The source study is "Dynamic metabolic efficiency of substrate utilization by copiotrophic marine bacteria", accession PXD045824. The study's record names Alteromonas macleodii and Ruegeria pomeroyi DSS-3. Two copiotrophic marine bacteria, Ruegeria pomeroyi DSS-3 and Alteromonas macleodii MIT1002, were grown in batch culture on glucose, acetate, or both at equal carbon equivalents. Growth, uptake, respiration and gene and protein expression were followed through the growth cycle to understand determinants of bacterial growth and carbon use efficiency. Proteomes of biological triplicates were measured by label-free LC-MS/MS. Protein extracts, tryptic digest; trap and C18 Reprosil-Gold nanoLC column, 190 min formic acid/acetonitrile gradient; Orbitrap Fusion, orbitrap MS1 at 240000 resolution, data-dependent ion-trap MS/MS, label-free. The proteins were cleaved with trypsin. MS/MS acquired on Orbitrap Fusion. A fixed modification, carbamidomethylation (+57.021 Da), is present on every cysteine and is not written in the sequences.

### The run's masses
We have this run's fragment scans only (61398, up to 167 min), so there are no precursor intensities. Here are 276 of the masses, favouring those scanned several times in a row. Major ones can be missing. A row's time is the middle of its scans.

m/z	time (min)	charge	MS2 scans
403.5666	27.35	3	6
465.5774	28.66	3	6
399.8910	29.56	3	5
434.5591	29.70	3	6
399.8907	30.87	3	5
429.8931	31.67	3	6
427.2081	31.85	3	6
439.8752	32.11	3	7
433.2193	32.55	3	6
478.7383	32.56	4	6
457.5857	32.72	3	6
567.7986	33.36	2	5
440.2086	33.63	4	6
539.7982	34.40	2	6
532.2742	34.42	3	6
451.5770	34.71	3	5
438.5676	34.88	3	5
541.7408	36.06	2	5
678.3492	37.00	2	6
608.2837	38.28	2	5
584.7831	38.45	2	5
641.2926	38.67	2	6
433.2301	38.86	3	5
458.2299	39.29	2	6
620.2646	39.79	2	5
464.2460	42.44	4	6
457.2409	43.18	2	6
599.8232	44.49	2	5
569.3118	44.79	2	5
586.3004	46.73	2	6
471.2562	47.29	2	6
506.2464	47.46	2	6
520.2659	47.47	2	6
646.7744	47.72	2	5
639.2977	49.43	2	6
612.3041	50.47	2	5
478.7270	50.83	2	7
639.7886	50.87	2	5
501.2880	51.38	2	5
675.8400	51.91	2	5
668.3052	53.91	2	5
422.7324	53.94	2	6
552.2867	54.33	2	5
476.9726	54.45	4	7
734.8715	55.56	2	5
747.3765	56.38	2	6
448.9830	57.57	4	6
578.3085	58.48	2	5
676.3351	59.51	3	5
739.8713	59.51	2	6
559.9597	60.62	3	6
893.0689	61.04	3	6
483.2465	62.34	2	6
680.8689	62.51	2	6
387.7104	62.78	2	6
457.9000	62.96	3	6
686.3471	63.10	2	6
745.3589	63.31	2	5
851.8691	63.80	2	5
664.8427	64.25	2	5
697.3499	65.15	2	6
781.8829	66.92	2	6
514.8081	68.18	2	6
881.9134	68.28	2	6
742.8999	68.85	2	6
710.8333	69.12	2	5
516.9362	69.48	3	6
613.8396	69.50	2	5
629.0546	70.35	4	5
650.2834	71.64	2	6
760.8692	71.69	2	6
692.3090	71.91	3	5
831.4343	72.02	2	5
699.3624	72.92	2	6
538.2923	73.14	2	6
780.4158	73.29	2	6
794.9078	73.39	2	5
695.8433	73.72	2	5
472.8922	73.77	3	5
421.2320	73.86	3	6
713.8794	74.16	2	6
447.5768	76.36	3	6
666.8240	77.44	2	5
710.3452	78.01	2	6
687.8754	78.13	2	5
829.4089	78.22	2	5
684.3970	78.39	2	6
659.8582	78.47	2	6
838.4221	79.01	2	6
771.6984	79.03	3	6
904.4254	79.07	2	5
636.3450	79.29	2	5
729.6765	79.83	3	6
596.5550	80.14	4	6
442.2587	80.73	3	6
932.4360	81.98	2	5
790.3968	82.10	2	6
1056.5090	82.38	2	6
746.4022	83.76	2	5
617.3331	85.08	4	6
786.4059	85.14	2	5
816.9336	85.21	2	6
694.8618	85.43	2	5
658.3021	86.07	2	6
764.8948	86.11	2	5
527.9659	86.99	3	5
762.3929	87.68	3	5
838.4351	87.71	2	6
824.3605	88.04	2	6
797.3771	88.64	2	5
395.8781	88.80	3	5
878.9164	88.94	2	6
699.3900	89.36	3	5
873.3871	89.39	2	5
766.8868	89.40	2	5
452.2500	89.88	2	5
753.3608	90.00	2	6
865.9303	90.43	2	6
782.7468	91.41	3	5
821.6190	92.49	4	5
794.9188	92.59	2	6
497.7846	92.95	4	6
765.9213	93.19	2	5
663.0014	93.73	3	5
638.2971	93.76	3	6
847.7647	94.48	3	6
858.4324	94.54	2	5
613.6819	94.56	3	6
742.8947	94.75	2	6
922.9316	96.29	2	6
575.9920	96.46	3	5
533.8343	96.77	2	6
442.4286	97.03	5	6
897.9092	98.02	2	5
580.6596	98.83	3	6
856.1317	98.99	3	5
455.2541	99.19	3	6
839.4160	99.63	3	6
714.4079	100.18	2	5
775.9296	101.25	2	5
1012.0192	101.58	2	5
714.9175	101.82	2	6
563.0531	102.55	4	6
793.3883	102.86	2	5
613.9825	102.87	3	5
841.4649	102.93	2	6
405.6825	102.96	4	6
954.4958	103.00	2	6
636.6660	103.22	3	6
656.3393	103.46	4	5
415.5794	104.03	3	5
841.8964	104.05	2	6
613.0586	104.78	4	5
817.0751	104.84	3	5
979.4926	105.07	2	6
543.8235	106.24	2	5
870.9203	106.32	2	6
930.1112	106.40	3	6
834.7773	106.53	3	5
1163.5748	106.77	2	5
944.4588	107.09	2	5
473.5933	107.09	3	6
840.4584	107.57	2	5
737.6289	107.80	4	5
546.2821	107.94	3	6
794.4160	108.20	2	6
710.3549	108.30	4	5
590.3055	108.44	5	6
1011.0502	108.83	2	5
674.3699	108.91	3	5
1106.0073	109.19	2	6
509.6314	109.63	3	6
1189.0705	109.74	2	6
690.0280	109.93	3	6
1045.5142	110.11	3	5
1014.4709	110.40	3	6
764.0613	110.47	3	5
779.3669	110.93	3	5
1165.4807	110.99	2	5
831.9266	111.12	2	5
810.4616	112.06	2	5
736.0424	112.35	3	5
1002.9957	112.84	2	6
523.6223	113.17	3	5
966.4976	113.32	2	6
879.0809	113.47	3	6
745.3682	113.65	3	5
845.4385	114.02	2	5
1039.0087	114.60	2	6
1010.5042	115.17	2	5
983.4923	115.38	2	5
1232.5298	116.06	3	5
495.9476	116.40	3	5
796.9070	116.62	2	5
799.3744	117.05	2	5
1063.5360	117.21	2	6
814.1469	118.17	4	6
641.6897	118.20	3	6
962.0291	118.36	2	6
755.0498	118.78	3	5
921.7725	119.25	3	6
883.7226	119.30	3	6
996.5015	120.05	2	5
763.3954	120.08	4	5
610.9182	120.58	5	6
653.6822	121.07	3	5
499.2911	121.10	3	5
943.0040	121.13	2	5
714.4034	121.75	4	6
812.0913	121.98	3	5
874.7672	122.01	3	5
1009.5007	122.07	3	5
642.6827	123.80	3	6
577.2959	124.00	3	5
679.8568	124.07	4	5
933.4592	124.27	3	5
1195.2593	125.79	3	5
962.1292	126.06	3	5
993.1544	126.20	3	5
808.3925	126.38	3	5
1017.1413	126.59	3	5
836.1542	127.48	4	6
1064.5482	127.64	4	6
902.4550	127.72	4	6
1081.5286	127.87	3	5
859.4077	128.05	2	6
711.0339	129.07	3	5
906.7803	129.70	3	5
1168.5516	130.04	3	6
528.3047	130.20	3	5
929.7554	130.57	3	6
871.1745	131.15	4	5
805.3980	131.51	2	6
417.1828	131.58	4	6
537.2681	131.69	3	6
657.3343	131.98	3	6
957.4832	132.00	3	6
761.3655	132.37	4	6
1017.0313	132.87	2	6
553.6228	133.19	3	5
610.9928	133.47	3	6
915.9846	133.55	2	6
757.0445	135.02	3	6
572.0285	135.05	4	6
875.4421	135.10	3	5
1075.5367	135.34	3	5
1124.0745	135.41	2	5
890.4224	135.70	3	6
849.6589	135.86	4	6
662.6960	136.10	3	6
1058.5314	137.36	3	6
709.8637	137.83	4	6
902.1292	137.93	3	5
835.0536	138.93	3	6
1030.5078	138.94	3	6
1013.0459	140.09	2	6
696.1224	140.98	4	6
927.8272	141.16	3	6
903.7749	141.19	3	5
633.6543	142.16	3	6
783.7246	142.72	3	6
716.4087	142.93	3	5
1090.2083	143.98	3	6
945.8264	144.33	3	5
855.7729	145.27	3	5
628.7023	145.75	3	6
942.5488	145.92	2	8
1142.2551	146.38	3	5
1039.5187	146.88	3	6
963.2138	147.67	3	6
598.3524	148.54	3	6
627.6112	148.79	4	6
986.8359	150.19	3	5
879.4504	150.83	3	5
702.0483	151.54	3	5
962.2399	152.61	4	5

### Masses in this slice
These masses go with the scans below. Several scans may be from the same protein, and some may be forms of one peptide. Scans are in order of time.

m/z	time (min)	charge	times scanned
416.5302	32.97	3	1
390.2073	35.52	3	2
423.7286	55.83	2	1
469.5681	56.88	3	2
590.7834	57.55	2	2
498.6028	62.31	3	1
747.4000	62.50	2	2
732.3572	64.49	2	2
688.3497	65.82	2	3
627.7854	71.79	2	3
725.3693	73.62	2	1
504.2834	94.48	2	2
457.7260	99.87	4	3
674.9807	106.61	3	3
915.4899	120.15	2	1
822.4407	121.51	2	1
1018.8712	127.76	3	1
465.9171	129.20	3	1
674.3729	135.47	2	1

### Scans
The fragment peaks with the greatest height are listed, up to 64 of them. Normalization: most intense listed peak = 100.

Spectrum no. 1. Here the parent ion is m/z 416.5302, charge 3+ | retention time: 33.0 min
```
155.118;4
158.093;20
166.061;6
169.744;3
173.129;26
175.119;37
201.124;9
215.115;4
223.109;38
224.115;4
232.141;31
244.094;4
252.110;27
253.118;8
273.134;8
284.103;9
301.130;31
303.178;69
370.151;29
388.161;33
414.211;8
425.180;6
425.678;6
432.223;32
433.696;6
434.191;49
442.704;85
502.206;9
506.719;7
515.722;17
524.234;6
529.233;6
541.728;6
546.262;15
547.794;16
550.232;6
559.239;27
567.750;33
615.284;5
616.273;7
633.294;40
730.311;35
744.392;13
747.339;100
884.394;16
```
Identified fragments:
* 175.119 = y1
* 232.141 = y2
* 303.178 = y3
* 432.223 = y4
* 546.262 = y5
* 633.294 = y6
* 747.339 = y7
* 884.394 = y8
* 442.704 = y8²⁺
* 524.234 = y9²⁺
* 567.750 = y10²⁺
* 201.124 = b2
* 615.284 = b5
* 158.093 = y1-NH3
* 215.115 = y2-NH3
* 414.211 = y4-H2O
* 529.233 = y5-NH3
* 616.273 = y6-NH3
* 730.311 = y7-NH3
* 433.696 = y8-H2O²⁺
* 434.191 = y8-NH3²⁺
* 515.722 = y9-NH3²⁺
* 559.239 = y10-NH3²⁺
* 173.129 = a2
* 224.115 = internal HN-CO
* 244.094 = internal NE
* 252.110 = internal HN
* 273.134 = internal YH-CO
* 301.130 = internal YH
* 370.151 = internal SYH-H2O
* 388.161 = internal SYH
* 502.206 = internal SYHN
Likeliest peptide: LSYHNSNEAGR
ID confidence: 0.99

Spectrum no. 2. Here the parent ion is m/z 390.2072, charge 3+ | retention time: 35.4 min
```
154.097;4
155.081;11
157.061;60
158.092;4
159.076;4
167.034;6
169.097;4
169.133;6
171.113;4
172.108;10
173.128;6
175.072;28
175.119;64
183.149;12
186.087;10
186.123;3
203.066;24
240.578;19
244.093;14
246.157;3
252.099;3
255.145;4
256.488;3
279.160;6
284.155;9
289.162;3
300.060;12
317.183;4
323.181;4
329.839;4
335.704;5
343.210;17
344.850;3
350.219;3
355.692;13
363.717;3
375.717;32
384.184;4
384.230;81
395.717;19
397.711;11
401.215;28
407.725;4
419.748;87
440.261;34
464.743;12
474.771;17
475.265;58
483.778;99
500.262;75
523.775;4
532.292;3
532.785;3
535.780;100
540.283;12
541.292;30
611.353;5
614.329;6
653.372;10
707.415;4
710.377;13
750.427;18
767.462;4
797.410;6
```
Identified fragments:
* 175.119 = y1
* 401.215 = y3
* 279.160 = y4²⁺
* 335.704 = y5²⁺
* 384.230 = y6²⁺
* 419.748 = y7²⁺
* 483.778 = y8²⁺
* 541.292 = y9²⁺
* 203.066 = b2
* 158.092 = y1-NH3
* 384.184 = y3-NH3
* 540.283 = y4-NH3
* 653.372 = y5-NH3
* 750.427 = y6-NH3
* 375.717 = y6-NH3²⁺
* 474.771 = y8-H2O²⁺
* 475.265 = y8-NH3²⁺
* 532.292 = y9-H2O²⁺
* 175.072 = a2
* 169.097 = internal AP
* 244.093 = internal DQ
Likeliest peptide: SDQAPIRPER
ID confidence: 0.99

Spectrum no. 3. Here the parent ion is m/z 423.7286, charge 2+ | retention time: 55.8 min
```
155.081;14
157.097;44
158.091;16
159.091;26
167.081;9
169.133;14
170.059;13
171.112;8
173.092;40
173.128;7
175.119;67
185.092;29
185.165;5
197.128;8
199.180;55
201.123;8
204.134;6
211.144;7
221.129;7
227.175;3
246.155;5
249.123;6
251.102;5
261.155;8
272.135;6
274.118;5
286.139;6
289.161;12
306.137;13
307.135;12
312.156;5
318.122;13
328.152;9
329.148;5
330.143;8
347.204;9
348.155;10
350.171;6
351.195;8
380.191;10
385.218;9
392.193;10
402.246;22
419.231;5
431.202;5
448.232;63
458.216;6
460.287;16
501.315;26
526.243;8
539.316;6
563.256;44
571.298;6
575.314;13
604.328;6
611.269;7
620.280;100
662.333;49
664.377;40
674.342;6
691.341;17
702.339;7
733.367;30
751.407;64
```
Identified fragments:
* 175.119 = y1
* 448.232 = y3
* 563.256 = y4
* 620.280 = y5
* 733.367 = y6
* 227.175 = b2
* 158.091 = y1-NH3
* 318.122 = y2-NH3
* 431.202 = y3-NH3
* 199.180 = a2
* 286.139 = internal IGD
Likeliest peptide: IIGDICR
ID confidence: 0.98

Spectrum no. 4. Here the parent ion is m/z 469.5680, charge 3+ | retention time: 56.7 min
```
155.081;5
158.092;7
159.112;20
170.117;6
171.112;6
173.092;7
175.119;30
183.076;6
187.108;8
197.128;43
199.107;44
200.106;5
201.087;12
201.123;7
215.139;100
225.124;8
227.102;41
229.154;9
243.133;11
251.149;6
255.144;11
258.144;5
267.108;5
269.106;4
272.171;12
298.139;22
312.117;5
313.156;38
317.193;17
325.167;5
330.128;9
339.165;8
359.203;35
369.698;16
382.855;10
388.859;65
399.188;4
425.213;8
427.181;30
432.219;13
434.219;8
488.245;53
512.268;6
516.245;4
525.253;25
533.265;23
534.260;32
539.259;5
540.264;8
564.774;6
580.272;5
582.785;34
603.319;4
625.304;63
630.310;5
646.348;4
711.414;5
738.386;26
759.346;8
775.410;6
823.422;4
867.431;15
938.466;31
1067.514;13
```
Identified fragments:
* 175.119 = y1
* 272.171 = y2
* 359.203 = y3
* 488.245 = y4
* 625.304 = y5
* 313.156 = y5²⁺
* 738.386 = y6
* 369.698 = y6²⁺
* 867.431 = y7
* 434.219 = y7²⁺
* 938.466 = y8
* 1067.514 = y9
* 534.260 = y9²⁺
* 582.785 = y10²⁺
* 388.859 = y10³⁺
* 243.133 = b2
* 540.264 = b5
* 158.092 = y1-NH3
* 255.144 = y2-NH3
* 425.213 = y7-H2O²⁺
* 525.253 = y9-H2O²⁺
* 225.124 = b2-H2O
* 215.139 = a2
* 512.268 = a5
* 173.092 = internal EA-CO
* 183.076 = internal EA-H2O
* 199.107 = internal PE-CO
* 201.087 = internal EA
* 227.102 = internal PE
* 251.149 = internal IH
* 267.108 = internal HE
* 298.139 = internal PEA
* 312.117 = internal EAE-H2O
* 330.128 = internal EAE
* 427.181 = internal PEAE
Likeliest peptide: ELPEAEIHESPR
ID confidence: 0.99

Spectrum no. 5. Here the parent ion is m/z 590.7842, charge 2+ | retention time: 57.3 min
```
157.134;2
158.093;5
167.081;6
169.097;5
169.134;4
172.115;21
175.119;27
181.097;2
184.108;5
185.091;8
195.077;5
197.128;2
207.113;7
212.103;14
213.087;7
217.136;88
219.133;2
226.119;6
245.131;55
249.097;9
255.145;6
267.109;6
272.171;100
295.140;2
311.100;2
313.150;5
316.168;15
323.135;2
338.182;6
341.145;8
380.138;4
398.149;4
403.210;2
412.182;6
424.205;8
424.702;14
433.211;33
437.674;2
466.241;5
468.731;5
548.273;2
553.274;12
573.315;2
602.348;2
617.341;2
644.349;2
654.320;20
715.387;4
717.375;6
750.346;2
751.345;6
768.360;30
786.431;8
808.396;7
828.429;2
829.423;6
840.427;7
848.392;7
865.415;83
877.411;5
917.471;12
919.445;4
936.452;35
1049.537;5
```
Identified fragments:
* 175.119 = y1
* 272.171 = y2
* 840.427 = y8
* 213.087 = b2
* 341.145 = b3
* 412.182 = b4
* 158.093 = y1-NH3
* 255.145 = y2-NH3
* 466.241 = y4-H2O
* 195.077 = b2-H2O
* 323.135 = b3-H2O
* 185.091 = a2
* 313.150 = a3
Likeliest peptide: DPQADGLPDPR
ID confidence: 0.99
Likely co-fragmented peptide: MLAPNTSQYR (2+), giving b2 245.131, b3 316.168, y2 338.182, y4 553.274, y5 654.320, y6 768.360, y7 865.415, y8 936.452, y9 1049.537

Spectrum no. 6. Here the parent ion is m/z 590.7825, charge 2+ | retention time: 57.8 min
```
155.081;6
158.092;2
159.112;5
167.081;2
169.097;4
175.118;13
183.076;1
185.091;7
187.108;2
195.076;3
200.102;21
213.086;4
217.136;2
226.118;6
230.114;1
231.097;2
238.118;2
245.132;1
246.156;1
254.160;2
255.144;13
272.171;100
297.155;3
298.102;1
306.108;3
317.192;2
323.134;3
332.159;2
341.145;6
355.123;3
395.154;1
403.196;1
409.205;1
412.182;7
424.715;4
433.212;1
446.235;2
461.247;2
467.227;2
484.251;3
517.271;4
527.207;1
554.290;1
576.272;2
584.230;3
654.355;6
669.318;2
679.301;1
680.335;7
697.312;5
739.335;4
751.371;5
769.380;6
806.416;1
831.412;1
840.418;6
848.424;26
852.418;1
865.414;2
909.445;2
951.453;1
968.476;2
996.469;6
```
Same precursor as scan 5. Recurring here: that scan's b2, b3, b4, y1, y2 and y8.
Identified fragments:
* 175.118 = y1
* 272.171 = y2
* 484.251 = y4
* 654.355 = y6
* 769.380 = y7
* 840.418 = y8
* 968.476 = y9
* 213.086 = b2
* 341.145 = b3
* 412.182 = b4
* 527.207 = b5
* 584.230 = b6
* 697.312 = b7
* 158.092 = y1-NH3
* 254.160 = y2-H2O
* 255.144 = y2-NH3
* 467.227 = y4-NH3
* 751.371 = y7-H2O
* 951.453 = y9-NH3
* 195.076 = b2-H2O
* 323.134 = b3-H2O
* 395.154 = b4-NH3
* 679.301 = b7-H2O
* 185.091 = a2
* 669.318 = a7
* 226.118 = internal PQ
* 297.155 = internal PQA
Likeliest peptide: DPQADGLPDPR
ID confidence: 0.99
Likely co-fragmented peptide: AGAMPAYAEAAR (2+), giving b3 200.102, y2 246.156, y3 317.192, y4 446.235, y5 517.271, y6 680.335, y8 848.424

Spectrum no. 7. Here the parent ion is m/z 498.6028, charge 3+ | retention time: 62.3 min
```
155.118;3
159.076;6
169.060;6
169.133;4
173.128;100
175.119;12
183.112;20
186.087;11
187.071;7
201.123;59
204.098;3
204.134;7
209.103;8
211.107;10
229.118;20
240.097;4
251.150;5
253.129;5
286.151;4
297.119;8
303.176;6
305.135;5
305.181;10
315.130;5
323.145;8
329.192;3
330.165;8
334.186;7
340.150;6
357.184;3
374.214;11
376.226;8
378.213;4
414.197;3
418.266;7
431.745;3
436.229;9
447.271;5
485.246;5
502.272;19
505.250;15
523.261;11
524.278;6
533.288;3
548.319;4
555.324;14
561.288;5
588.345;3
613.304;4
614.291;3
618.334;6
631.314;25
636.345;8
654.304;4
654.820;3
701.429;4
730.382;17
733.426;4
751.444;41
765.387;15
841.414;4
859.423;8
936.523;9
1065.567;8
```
Identified fragments:
* 204.134 = y2
* 305.181 = y3
* 418.266 = y4
* 555.324 = y5
* 751.444 = y7
* 376.226 = y7²⁺
* 936.523 = y9
* 1065.567 = y10
* 533.288 = y10²⁺
* 201.123 = b2
* 330.165 = b3
* 431.745 = y8-NH3²⁺
* 524.278 = y10-H2O²⁺
* 183.112 = b2-H2O
* 173.128 = a2
* 159.076 = internal TG
* 169.060 = internal EG-H2O
* 186.087 = internal GQ
* 187.071 = internal EG
* 211.107 = internal VE-H2O
* 229.118 = internal VE
* 251.150 = internal HL
* 297.119 = internal EGQ-H2O
* 315.130 = internal EGQ
* 334.186 = internal PVH
* 414.197 = internal VEGQ
* 447.271 = internal PVHL
* 548.319 = internal PVHLT
Likeliest peptide: TVEVEGQPVHLTGK
ID confidence: 0.99
Likely co-fragmented peptide: HANLSLEVEQAQR (3+), giving y1 175.119, b2 209.103, y2 303.176, b3 323.145, y3 374.214, b4 436.229, y4 502.272, b5 523.261, y5 631.314, b6 636.345, y6 730.382, b7 765.387, y7 859.423

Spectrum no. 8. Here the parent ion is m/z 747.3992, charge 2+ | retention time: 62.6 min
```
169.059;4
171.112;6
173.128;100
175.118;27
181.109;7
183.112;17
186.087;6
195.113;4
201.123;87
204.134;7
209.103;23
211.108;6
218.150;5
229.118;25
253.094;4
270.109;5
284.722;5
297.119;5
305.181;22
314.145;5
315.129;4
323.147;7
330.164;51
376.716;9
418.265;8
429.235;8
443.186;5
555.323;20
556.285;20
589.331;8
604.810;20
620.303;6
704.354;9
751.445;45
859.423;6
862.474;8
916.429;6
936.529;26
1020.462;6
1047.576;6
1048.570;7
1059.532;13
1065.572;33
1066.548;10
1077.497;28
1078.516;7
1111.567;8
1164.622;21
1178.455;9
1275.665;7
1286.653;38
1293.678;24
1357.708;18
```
The same neutral mass as scan 7, in a different charge state and at about the same time. Shared peaks include scan 7's b3, y2, y3, y4, y5, y7, y9 and y10.
Identified fragments:
* 204.134 = y2
* 305.181 = y3
* 418.265 = y4
* 555.323 = y5
* 751.445 = y7
* 936.529 = y9
* 1065.572 = y10
* 1164.622 = y11
* 1293.678 = y12
* 201.123 = b2
* 330.164 = b3
* 429.235 = b4
* 862.474 = y8-NH3
* 1275.665 = y12-H2O
* 183.112 = b2-H2O
* 173.128 = a2
* 186.087 = internal GQ
* 211.108 = internal VE-H2O
* 229.118 = internal VE
* 297.119 = internal EGQ-H2O
* 315.129 = internal EGQ
Likeliest peptide: TVEVEGQPVHLTGK
ID confidence: 0.99

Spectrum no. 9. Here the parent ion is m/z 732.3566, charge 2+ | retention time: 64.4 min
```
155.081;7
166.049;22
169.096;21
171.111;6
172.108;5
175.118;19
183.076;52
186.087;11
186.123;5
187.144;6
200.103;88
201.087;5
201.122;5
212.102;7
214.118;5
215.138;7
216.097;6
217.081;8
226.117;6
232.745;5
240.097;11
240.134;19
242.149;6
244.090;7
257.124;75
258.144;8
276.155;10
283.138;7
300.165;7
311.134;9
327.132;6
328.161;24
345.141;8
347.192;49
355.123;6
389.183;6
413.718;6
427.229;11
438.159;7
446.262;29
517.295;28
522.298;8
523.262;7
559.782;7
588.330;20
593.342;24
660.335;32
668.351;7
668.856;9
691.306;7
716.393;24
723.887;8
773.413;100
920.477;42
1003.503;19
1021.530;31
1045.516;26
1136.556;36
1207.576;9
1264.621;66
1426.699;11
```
Identified fragments:
* 276.155 = y2
* 347.192 = y3
* 446.262 = y4
* 517.295 = y5
* 588.330 = y6
* 716.393 = y8
* 773.413 = y9
* 920.477 = y10
* 1021.530 = y11
* 1136.556 = y12
* 1264.621 = y14
* 200.103 = b2
* 257.124 = b3
* 328.161 = b4
* 691.306 = b7
* 258.144 = y2-H2O
* 559.782 = y12-H2O²⁺
* 183.076 = b2-NH3
* 240.097 = b3-NH3
* 311.134 = b4-NH3
* 172.108 = a2
* 300.165 = a4
* 171.111 = internal AV
* 186.087 = internal QG
* 201.087 = internal AE
* 214.118 = internal AAA
* 217.081 = internal DT
* 242.149 = internal AAV
* 244.090 = internal GAD
* 345.141 = internal GADT
Likeliest peptide: AQGADTFGGAAAVAEK
ID confidence: 0.99

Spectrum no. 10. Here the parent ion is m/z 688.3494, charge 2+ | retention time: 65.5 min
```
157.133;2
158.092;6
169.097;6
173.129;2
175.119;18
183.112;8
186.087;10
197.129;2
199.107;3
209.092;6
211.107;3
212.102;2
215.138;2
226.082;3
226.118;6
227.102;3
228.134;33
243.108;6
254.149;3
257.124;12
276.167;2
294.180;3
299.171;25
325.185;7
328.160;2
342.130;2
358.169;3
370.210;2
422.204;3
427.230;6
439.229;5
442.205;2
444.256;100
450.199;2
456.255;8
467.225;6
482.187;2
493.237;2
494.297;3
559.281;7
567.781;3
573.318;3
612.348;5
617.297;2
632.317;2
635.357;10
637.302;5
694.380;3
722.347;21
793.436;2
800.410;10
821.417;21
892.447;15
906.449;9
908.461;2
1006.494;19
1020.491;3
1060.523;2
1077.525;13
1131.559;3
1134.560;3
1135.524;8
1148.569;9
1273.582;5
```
Identified fragments:
* 175.119 = y1
* 276.167 = y2
* 444.256 = y4
* 559.281 = y5
* 722.347 = y6
* 821.417 = y7
* 892.447 = y8
* 1006.494 = y9
* 1077.525 = y10
* 1148.569 = y11
* 228.134 = b2
* 299.171 = b3
* 370.210 = b4
* 158.092 = y1-NH3
* 427.230 = y4-NH3
* 1131.559 = y11-NH3
* 211.107 = b2-NH3
* 467.225 = b5-NH3
* 169.097 = internal PA
* 186.087 = internal NA
* 257.124 = internal NAA
* 328.160 = internal AANA
Likeliest peptide: LNAANAVYDPATR
ID confidence: 0.99

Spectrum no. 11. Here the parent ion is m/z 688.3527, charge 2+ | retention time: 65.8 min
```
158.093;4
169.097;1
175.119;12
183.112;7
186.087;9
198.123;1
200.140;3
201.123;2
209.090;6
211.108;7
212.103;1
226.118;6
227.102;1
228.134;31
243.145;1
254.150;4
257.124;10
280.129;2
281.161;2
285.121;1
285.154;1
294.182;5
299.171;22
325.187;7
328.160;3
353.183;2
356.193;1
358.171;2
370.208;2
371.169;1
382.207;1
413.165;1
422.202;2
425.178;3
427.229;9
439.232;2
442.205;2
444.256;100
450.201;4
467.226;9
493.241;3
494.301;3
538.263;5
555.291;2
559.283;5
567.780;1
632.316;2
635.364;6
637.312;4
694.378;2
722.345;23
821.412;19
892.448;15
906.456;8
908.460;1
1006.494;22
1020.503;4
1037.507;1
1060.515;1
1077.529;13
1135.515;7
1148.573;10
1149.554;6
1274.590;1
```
The same precursor as scan 10 and at about the same time. Recurring here: scan 10's y4, y5, y6, y7, y8, y9, y10 and y11.
Identified fragments:
* 175.119 = y1
* 444.256 = y4
* 559.283 = y5
* 722.345 = y6
* 821.412 = y7
* 892.448 = y8
* 1006.494 = y9
* 1077.529 = y10
* 1148.573 = y11
* 228.134 = b2
* 299.171 = b3
* 370.208 = b4
* 555.291 = b6
* 158.093 = y1-NH3
* 427.229 = y4-NH3
* 211.108 = b2-NH3
* 281.161 = b3-H2O
* 353.183 = b4-NH3
* 467.226 = b5-NH3
* 538.263 = b6-NH3
* 200.140 = a2
* 169.097 = internal PA
* 186.087 = internal NA
* 257.124 = internal NAA
* 285.154 = internal NAV
* 328.160 = internal AANA
* 356.193 = internal ANAV
* 371.169 = internal NAAN
Likeliest peptide: LNAANAVYDPATR
ID confidence: 0.99

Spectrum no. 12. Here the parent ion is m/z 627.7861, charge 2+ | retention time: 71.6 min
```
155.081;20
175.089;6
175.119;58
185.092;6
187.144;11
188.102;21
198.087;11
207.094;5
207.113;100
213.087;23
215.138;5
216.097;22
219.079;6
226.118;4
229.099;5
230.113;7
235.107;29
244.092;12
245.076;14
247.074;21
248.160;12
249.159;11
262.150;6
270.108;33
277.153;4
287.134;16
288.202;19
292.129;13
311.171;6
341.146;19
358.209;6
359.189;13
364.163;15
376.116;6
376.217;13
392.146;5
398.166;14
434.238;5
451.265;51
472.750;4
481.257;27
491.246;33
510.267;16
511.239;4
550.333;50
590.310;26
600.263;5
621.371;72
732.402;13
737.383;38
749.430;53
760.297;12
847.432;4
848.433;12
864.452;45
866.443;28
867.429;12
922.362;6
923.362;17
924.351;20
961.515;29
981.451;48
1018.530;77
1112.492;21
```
Identified fragments:
* 248.160 = y2
* 376.217 = y3
* 491.246 = y4
* 590.310 = y5
* 737.383 = y6
* 981.451 = y8
* 1112.492 = y9
* 358.209 = y3-H2O
* 359.189 = y3-NH3
Likeliest peptide: AAMDEFVDQTK
ID confidence: 0.99

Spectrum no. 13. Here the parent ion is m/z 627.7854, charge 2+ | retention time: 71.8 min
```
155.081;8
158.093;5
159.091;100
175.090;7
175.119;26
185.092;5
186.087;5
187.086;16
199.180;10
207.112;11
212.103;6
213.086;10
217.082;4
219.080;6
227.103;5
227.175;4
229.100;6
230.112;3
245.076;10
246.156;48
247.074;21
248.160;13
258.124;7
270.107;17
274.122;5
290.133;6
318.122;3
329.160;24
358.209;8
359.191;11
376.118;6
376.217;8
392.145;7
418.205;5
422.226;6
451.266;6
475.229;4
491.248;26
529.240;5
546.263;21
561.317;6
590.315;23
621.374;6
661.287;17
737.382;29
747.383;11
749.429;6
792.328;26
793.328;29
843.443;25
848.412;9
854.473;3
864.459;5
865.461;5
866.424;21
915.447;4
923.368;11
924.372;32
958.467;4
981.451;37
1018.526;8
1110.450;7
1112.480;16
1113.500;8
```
Same precursor as scan 12 and at about the same time. Shared peaks include scan 12's y2, y3, y4, y5, y6 and y8.
Identified fragments:
* 248.160 = y2
* 376.217 = y3
* 491.248 = y4
* 590.315 = y5
* 737.382 = y6
* 866.424 = y7
* 981.451 = y8
* 274.122 = b3
* 358.209 = y3-H2O
* 359.191 = y3-NH3
* 848.412 = y7-H2O
* 376.118 = internal MDE
* 392.145 = internal DEF
Likeliest peptide: AAMDEFVDQTK
ID confidence: 0.99

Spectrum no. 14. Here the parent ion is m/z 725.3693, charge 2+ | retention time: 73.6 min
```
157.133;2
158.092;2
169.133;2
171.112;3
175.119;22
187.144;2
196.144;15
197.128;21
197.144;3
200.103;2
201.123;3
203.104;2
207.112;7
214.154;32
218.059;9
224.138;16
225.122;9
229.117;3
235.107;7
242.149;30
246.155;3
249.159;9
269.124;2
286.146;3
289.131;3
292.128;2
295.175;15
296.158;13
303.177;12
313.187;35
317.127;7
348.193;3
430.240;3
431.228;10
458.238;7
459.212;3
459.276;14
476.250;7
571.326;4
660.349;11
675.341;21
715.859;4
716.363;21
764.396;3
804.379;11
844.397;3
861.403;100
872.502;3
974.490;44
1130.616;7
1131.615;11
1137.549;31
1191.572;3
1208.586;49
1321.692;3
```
Identified fragments:
* 175.119 = y1
* 246.155 = y2
* 303.177 = y3
* 675.341 = y7
* 804.379 = y8
* 861.403 = y9
* 974.490 = y10
* 1137.549 = y11
* 1208.586 = y12
* 242.149 = b2
* 313.187 = b3
* 476.250 = b4
* 158.092 = y1-NH3
* 1191.572 = y12-NH3
* 224.138 = b2-H2O
* 225.122 = b2-NH3
* 295.175 = b3-H2O
* 296.158 = b3-NH3
* 458.238 = b4-H2O
* 571.326 = b5-H2O
* 214.154 = a2
* 716.363 = precursor-H2O²⁺
* 171.112 = internal IG
* 207.112 = internal AY-CO
* 235.107 = internal AY
* 348.193 = internal LAY
Likeliest peptide: QLAYIGESEGVGAR
ID confidence: 0.99

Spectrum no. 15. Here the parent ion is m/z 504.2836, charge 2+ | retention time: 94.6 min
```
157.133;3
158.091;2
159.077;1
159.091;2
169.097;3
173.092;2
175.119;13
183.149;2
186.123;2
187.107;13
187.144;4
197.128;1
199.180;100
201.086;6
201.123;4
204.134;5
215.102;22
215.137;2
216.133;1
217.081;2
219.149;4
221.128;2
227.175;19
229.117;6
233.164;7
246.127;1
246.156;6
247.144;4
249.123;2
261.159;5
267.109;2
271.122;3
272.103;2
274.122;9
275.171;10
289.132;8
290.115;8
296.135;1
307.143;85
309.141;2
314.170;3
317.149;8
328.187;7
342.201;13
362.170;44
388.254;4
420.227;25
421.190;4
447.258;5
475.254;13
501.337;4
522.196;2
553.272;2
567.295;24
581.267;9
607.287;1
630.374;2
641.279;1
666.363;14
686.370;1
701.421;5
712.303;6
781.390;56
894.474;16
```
Identified fragments:
* 307.143 = y2
* 420.227 = y3
* 567.295 = y4
* 666.363 = y5
* 781.390 = y6
* 894.474 = y7
* 227.175 = b2
* 342.201 = b3
* 701.421 = b6
* 289.132 = y2-H2O
* 290.115 = y2-NH3
* 199.180 = a2
* 187.107 = internal DV-CO
* 201.123 = internal ID-CO
* 215.102 = internal DV
* 219.149 = internal VF-CO
* 229.117 = internal ID
* 233.164 = internal FI-CO
* 246.127 = internal IC-CO
* 247.144 = internal VF
* 261.159 = internal FI
* 274.122 = internal IC
* 328.187 = internal IDV
* 362.170 = internal DVF
* 421.190 = internal FIC
* 475.254 = internal IDVF
Likeliest peptide: IIDVFICK
ID confidence: 0.99

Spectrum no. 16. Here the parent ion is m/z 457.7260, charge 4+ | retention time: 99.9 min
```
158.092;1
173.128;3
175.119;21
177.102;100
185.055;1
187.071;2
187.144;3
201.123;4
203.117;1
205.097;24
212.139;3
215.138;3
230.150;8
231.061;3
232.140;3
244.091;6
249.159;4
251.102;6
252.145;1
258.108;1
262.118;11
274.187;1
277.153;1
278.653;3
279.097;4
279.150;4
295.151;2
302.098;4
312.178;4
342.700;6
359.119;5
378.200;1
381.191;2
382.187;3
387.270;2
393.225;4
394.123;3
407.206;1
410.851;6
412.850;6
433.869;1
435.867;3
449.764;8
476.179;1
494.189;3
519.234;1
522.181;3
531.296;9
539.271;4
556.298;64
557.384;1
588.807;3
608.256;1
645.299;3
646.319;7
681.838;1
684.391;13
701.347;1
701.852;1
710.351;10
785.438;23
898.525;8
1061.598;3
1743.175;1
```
Identified fragments:
* 175.119 = y1
* 312.178 = y2
* 556.298 = y4
* 278.653 = y4²⁺
* 684.391 = y5
* 342.700 = y5²⁺
* 785.438 = y6
* 393.225 = y6²⁺
* 898.525 = y7
* 449.764 = y7²⁺
* 1061.598 = y8
* 531.296 = y8²⁺
* 588.807 = y9²⁺
* 646.319 = y10²⁺
* 681.838 = y11²⁺
* 710.351 = y12²⁺
* 205.097 = b2
* 262.118 = b3
* 158.092 = y1-NH3
* 295.151 = y2-NH3
* 539.271 = y4-NH3
* 701.347 = y12-H2O²⁺
* 519.234 = b6-H2O
* 177.102 = a2
* 187.071 = internal AD
* 187.144 = internal LT-CO
* 212.139 = internal TK-H2O
* 215.138 = internal LT
* 230.150 = internal TK
* 231.061 = internal DD
* 244.091 = internal GAD
* 249.159 = internal YL-CO
* 251.102 = internal DY-CO
* 277.153 = internal YL
* 279.097 = internal DY
* 302.098 = internal ADD
* 359.119 = internal GADD
* 378.200 = internal YLT
* 382.187 = internal PFH
* 394.123 = internal DDY
* 701.852 = y12-H2O²⁺ isotope
Likeliest peptide: GFGFGADDYLTKPFHR
ID confidence: 0.99

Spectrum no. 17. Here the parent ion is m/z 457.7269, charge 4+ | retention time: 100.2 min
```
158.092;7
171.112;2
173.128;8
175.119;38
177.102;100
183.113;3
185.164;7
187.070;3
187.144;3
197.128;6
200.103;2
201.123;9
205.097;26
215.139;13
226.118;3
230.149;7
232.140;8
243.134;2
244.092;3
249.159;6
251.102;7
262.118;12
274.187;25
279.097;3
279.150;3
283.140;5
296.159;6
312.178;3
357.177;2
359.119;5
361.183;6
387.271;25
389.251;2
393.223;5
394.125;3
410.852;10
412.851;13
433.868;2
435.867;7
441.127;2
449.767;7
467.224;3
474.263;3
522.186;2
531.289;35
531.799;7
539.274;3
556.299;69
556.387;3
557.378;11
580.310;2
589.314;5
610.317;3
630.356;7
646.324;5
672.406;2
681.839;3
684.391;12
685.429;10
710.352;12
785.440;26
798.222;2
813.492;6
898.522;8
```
Same precursor as scan 16 and at about the same time. Shared peaks include that scan's y5, y6, y6²⁺, y7, y7²⁺, y10²⁺, y11²⁺ and y12²⁺.
Identified fragments:
* 175.119 = y1
* 312.178 = y2
* 556.299 = y4
* 684.391 = y5
* 785.440 = y6
* 393.223 = y6²⁺
* 898.522 = y7
* 449.767 = y7²⁺
* 646.324 = y10²⁺
* 681.839 = y11²⁺
* 710.352 = y12²⁺
* 205.097 = b2
* 262.118 = b3
* 158.092 = y1-NH3
* 539.274 = y4-NH3
* 177.102 = a2
* 187.070 = internal AD
* 187.144 = internal LT-CO
* 197.128 = internal LT-H2O
* 215.139 = internal LT
* 230.149 = internal TK
* 244.092 = internal GAD
* 251.102 = internal DY-CO
* 279.097 = internal DY
* 359.119 = internal GADD
* 394.125 = internal DDY
Likeliest peptide: GFGFGADDYLTKPFHR
ID confidence: 0.99

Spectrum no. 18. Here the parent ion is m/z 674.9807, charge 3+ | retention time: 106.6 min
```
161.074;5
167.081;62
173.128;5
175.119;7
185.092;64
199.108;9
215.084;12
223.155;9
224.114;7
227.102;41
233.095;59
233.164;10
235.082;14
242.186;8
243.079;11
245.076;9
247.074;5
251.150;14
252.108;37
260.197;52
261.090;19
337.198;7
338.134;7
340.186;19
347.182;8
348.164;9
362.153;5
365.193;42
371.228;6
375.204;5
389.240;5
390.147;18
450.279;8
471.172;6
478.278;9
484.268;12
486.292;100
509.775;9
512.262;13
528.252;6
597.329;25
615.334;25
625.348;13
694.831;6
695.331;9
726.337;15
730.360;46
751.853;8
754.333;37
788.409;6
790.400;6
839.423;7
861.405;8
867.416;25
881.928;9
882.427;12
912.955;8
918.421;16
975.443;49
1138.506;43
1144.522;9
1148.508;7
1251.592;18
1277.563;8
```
Identified fragments:
* 260.197 = y2
* 389.240 = y3
* 486.292 = y4
* 615.334 = y5
* 730.360 = y6
* 861.405 = y7
* 918.421 = y8
* 975.443 = y9
* 1138.506 = y10
* 1251.592 = y11
* 694.831 = y12²⁺
* 751.853 = y13²⁺
* 881.928 = y15²⁺
* 261.090 = b2
* 242.186 = y2-H2O
* 371.228 = y3-H2O
* 597.329 = y5-H2O
* 243.079 = b2-H2O
* 390.147 = b3-H2O
* 754.333 = b6-H2O
* 867.416 = b7-H2O
* 1144.522 = b10-H2O
* 233.095 = a2
* 199.108 = internal EP-CO
* 223.155 = internal HL-CO
* 224.114 = internal NH-CO
* 227.102 = internal EP
* 245.076 = internal DE
* 247.074 = internal MD
* 251.150 = internal HL
* 252.108 = internal NH
* 340.186 = internal PEL
* 365.193 = internal LNH
* 375.204 = internal FLN
* 471.172 = internal DEPE
* 478.278 = internal LNHL
* 512.262 = internal FLNH
* 528.252 = internal NHLY
* 695.331 = y12²⁺ isotope
* 882.427 = y15²⁺ isotope
Likeliest peptide: EMFLNHLYGGMDEPELK
ID confidence: 0.99

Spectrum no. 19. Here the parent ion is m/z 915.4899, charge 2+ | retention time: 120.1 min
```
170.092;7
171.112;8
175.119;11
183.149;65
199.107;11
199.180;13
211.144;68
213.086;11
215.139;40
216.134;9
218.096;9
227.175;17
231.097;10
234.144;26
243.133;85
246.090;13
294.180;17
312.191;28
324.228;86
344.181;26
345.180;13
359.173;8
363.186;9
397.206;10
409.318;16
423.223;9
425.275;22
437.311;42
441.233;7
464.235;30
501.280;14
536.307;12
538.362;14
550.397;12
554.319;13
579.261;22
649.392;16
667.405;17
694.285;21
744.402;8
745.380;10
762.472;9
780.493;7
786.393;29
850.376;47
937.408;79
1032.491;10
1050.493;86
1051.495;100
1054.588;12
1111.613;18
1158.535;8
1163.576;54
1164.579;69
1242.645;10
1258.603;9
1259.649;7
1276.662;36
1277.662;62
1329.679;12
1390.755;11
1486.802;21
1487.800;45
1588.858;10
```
Identified fragments:
* 234.144 = y2
* 363.186 = y3
* 464.235 = y4
* 579.261 = y5
* 694.285 = y6
* 850.376 = y8
* 937.408 = y9
* 1050.493 = y10
* 1163.576 = y11
* 1276.662 = y12
* 1486.802 = y14
* 243.133 = b2
* 344.181 = b3
* 441.233 = b4
* 554.319 = b5
* 667.405 = b6
* 216.134 = y2-H2O
* 345.180 = y3-H2O
* 1032.491 = y10-H2O
* 423.223 = b4-H2O
* 536.307 = b5-H2O
* 649.392 = b6-H2O
* 762.472 = b7-H2O
* 215.139 = a2
* 171.112 = internal TP-CO
* 183.149 = internal PI-CO
* 199.107 = internal TP
* 199.180 = internal IL-CO
* 211.144 = internal PI
* 213.086 = internal ET-H2O
* 227.175 = internal IL
* 231.097 = internal ET
* 294.180 = internal TPI-H2O
* 312.191 = internal TPI
* 324.228 = internal PIL
* 425.275 = internal TPIL
* 437.311 = internal PILI
* 550.397 = internal PILIL
* 1051.495 = y10 isotope
* 1164.579 = y11 isotope
Likeliest peptide: IETPILILSGVDDTESK
ID confidence: 0.99

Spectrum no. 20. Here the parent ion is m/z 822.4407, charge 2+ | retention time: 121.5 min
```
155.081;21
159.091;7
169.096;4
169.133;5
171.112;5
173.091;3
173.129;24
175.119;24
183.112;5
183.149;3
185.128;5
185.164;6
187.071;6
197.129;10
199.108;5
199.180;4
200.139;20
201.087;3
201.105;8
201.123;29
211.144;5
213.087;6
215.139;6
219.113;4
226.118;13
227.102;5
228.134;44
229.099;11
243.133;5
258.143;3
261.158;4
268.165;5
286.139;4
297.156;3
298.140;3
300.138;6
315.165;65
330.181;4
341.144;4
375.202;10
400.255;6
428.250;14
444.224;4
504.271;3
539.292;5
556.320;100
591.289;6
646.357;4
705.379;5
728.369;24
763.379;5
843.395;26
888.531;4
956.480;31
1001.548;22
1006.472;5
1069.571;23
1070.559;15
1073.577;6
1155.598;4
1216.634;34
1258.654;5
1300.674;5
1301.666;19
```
Identified fragments:
* 175.119 = y1
* 556.320 = y5
* 728.369 = y7
* 843.395 = y8
* 956.480 = y9
* 1069.571 = y10
* 1216.634 = y11
* 201.123 = b2
* 315.165 = b3
* 428.250 = b4
* 539.292 = y5-NH3
* 183.112 = b2-H2O
* 297.156 = b3-H2O
* 298.140 = b3-NH3
* 1070.559 = b10-H2O
* 173.129 = a2
* 400.255 = a4
* 171.112 = internal GI
* 200.139 = internal IN-CO
* 213.087 = internal DP
* 228.134 = internal IN
* 261.158 = internal IF
* 286.139 = internal LDG
* 375.202 = internal NIF
Likeliest peptide: SINIFLLDGDPNGIR
ID confidence: 0.99

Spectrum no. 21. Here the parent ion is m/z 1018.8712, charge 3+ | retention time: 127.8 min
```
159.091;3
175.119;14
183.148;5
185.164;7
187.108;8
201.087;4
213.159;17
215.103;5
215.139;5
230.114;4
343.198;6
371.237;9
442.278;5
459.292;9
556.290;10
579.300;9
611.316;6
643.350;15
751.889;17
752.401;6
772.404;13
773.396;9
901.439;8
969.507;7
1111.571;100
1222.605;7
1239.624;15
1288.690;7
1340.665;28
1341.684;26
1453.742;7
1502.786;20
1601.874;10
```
Identified fragments:
* 175.119 = y1
* 371.237 = y3
* 442.278 = y4
* 643.350 = y6
* 772.404 = y7
* 901.439 = y8
* 1111.571 = y10
* 556.290 = y10²⁺
* 1239.624 = y11
* 1340.665 = y12
* 1453.742 = y13
* 213.159 = b2
* 1288.690 = b13
* 1502.786 = b15
* 751.889 = b15²⁺
* 1601.874 = b16
* 1222.605 = y11-NH3
* 611.316 = y11-H2O²⁺
* 579.300 = b12-H2O²⁺
* 185.164 = a2
* 187.108 = internal VD-CO
* 201.087 = internal AE
* 215.103 = internal VD
* 215.139 = internal TL
* 230.114 = internal TQ
* 343.198 = internal ITQ
Likeliest peptide: VLAEAIAHDGPTLVDVITQPLEESNAPVR
ID confidence: 0.90

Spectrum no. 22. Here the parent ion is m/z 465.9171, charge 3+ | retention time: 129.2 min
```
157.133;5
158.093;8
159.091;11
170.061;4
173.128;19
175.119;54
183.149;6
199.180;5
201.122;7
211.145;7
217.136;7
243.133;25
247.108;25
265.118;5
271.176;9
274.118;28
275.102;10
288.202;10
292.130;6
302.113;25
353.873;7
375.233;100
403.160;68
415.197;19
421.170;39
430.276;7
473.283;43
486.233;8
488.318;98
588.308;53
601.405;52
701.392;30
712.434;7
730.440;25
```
Identified fragments:
* 175.119 = y1
* 288.202 = y2
* 375.233 = y3
* 488.318 = y4
* 601.405 = y5
* 730.440 = y6
* 421.170 = b3
* 158.093 = y1-NH3
* 271.176 = y2-NH3
* 712.434 = y6-H2O
* 275.102 = b2-H2O
* 403.160 = b3-H2O
* 265.118 = a2
* 173.128 = internal LS-CO
* 201.122 = internal LS
* 243.133 = internal LE
* 292.130 = internal YQ
Likeliest peptide: EYQMLELLSLR via the M+1 peak
ID confidence: 0.99

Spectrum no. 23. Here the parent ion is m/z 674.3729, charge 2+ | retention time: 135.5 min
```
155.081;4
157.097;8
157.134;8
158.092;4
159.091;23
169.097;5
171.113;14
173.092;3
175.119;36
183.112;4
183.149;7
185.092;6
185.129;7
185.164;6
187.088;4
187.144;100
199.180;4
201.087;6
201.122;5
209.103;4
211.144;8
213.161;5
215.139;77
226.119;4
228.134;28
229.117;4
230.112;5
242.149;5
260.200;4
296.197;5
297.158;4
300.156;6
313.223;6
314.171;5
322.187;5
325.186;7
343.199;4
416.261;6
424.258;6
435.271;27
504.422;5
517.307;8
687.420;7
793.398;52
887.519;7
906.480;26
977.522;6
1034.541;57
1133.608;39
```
Identified fragments:
* 175.119 = y1
* 322.187 = y2
* 435.271 = y3
* 793.398 = y6
* 906.480 = y7
* 977.522 = y8
* 1034.541 = y9
* 1133.608 = y10
* 215.139 = b2
* 158.092 = y1-NH3
* 296.197 = b3-H2O
* 424.258 = b5-H2O
* 187.144 = a2
* 157.097 = internal VG
* 157.134 = internal AL-CO
* 171.113 = internal LG
* 185.129 = internal AL
* 185.164 = internal LV-CO
* 201.122 = internal DL-CO
* 213.161 = internal LV
* 228.134 = internal VGA
* 229.117 = internal DL
* 242.149 = internal GAL
* 159.091 = W immonium
Likeliest peptide: TLVGALGWDLFR
ID confidence: 0.99

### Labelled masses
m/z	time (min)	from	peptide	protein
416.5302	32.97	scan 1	LSYHNSNEAGR	GIY-YIG domain-containing protein (Q5LPW2)
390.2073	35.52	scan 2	SDQAPIRPER	Acetolactate synthase, large subunit, putative (Q5LKG3)
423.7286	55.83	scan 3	IIGDICR	Oligopeptide ABC transporter, ATP-binding protein (Q5LVJ8)
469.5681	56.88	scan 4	ELPEAEIHESPR	GIY-YIG domain-containing protein (Q5LPW2)
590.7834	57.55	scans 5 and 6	DPQADGLPDPR	ctrA
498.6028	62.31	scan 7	TVEVEGQPVHLTGK	ctrA
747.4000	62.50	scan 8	TVEVEGQPVHLTGK	ctrA
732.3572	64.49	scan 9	AQGADTFGGAAAVAEK	Acetolactate synthase, large subunit, putative (Q5LKG3)
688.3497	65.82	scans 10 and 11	LNAANAVYDPATR	Oligopeptide ABC transporter, ATP-binding protein (Q5LVJ8)
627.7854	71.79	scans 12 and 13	AAMDEFVDQTK	GIY-YIG domain-containing protein (Q5LPW2)
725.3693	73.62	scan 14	QLAYIGESEGVGAR	GIY-YIG domain-containing protein (Q5LPW2)
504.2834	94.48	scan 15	IIDVFICK	ctrA
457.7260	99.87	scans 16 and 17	GFGFGADDYLTKPFHR	ctrA
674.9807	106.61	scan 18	EMFLNHLYGGMDEPELK	ctrA
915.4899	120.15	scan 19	IETPILILSGVDDTESK	ctrA
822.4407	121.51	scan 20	SINIFLLDGDPNGIR	GIY-YIG domain-containing protein (Q5LPW2)
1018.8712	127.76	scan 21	VLAEAIAHDGPTLVDVITQPLEESNAPVR	Acetolactate synthase, large subunit, putative (Q5LKG3)
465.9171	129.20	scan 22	EYQMLELLSLR via the M+1 peak	ctrA
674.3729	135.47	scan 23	TLVGALGWDLFR	GIY-YIG domain-containing protein (Q5LPW2)

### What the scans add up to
- Scans 1, 4, 12, 13, 14, 20 and 23: 6 peptides of GIY-YIG domain-containing protein (SPO2736, Q5LPW2). These scans cover residues 5-19, 67-91, 153-175 and 189-200 of its 312 residues.
- Scans 2, 9 and 21: 3 peptides of Acetolactate synthase, large subunit, putative (SPOA0418, Q5LKG3). These scans cover residues 342-357, 371-380 and 531-559 of its 563 residues.
- Scans 3, 10 and 11: 2 peptides of Oligopeptide ABC transporter, ATP-binding protein (SPO0703, Q5LVJ8). These scans cover residues 56-68 and 299-305 of its 331 residues.
- Scans 5, 6, 7, 8, 15, 16, 17, 18, 19 and 22: 7 peptides of DNA-binding response regulator CtrA (ctrA, Q5LST7). These scans cover residues 71-87, 90-105, 140-164, 172-196 and 223-233 of its 238 residues.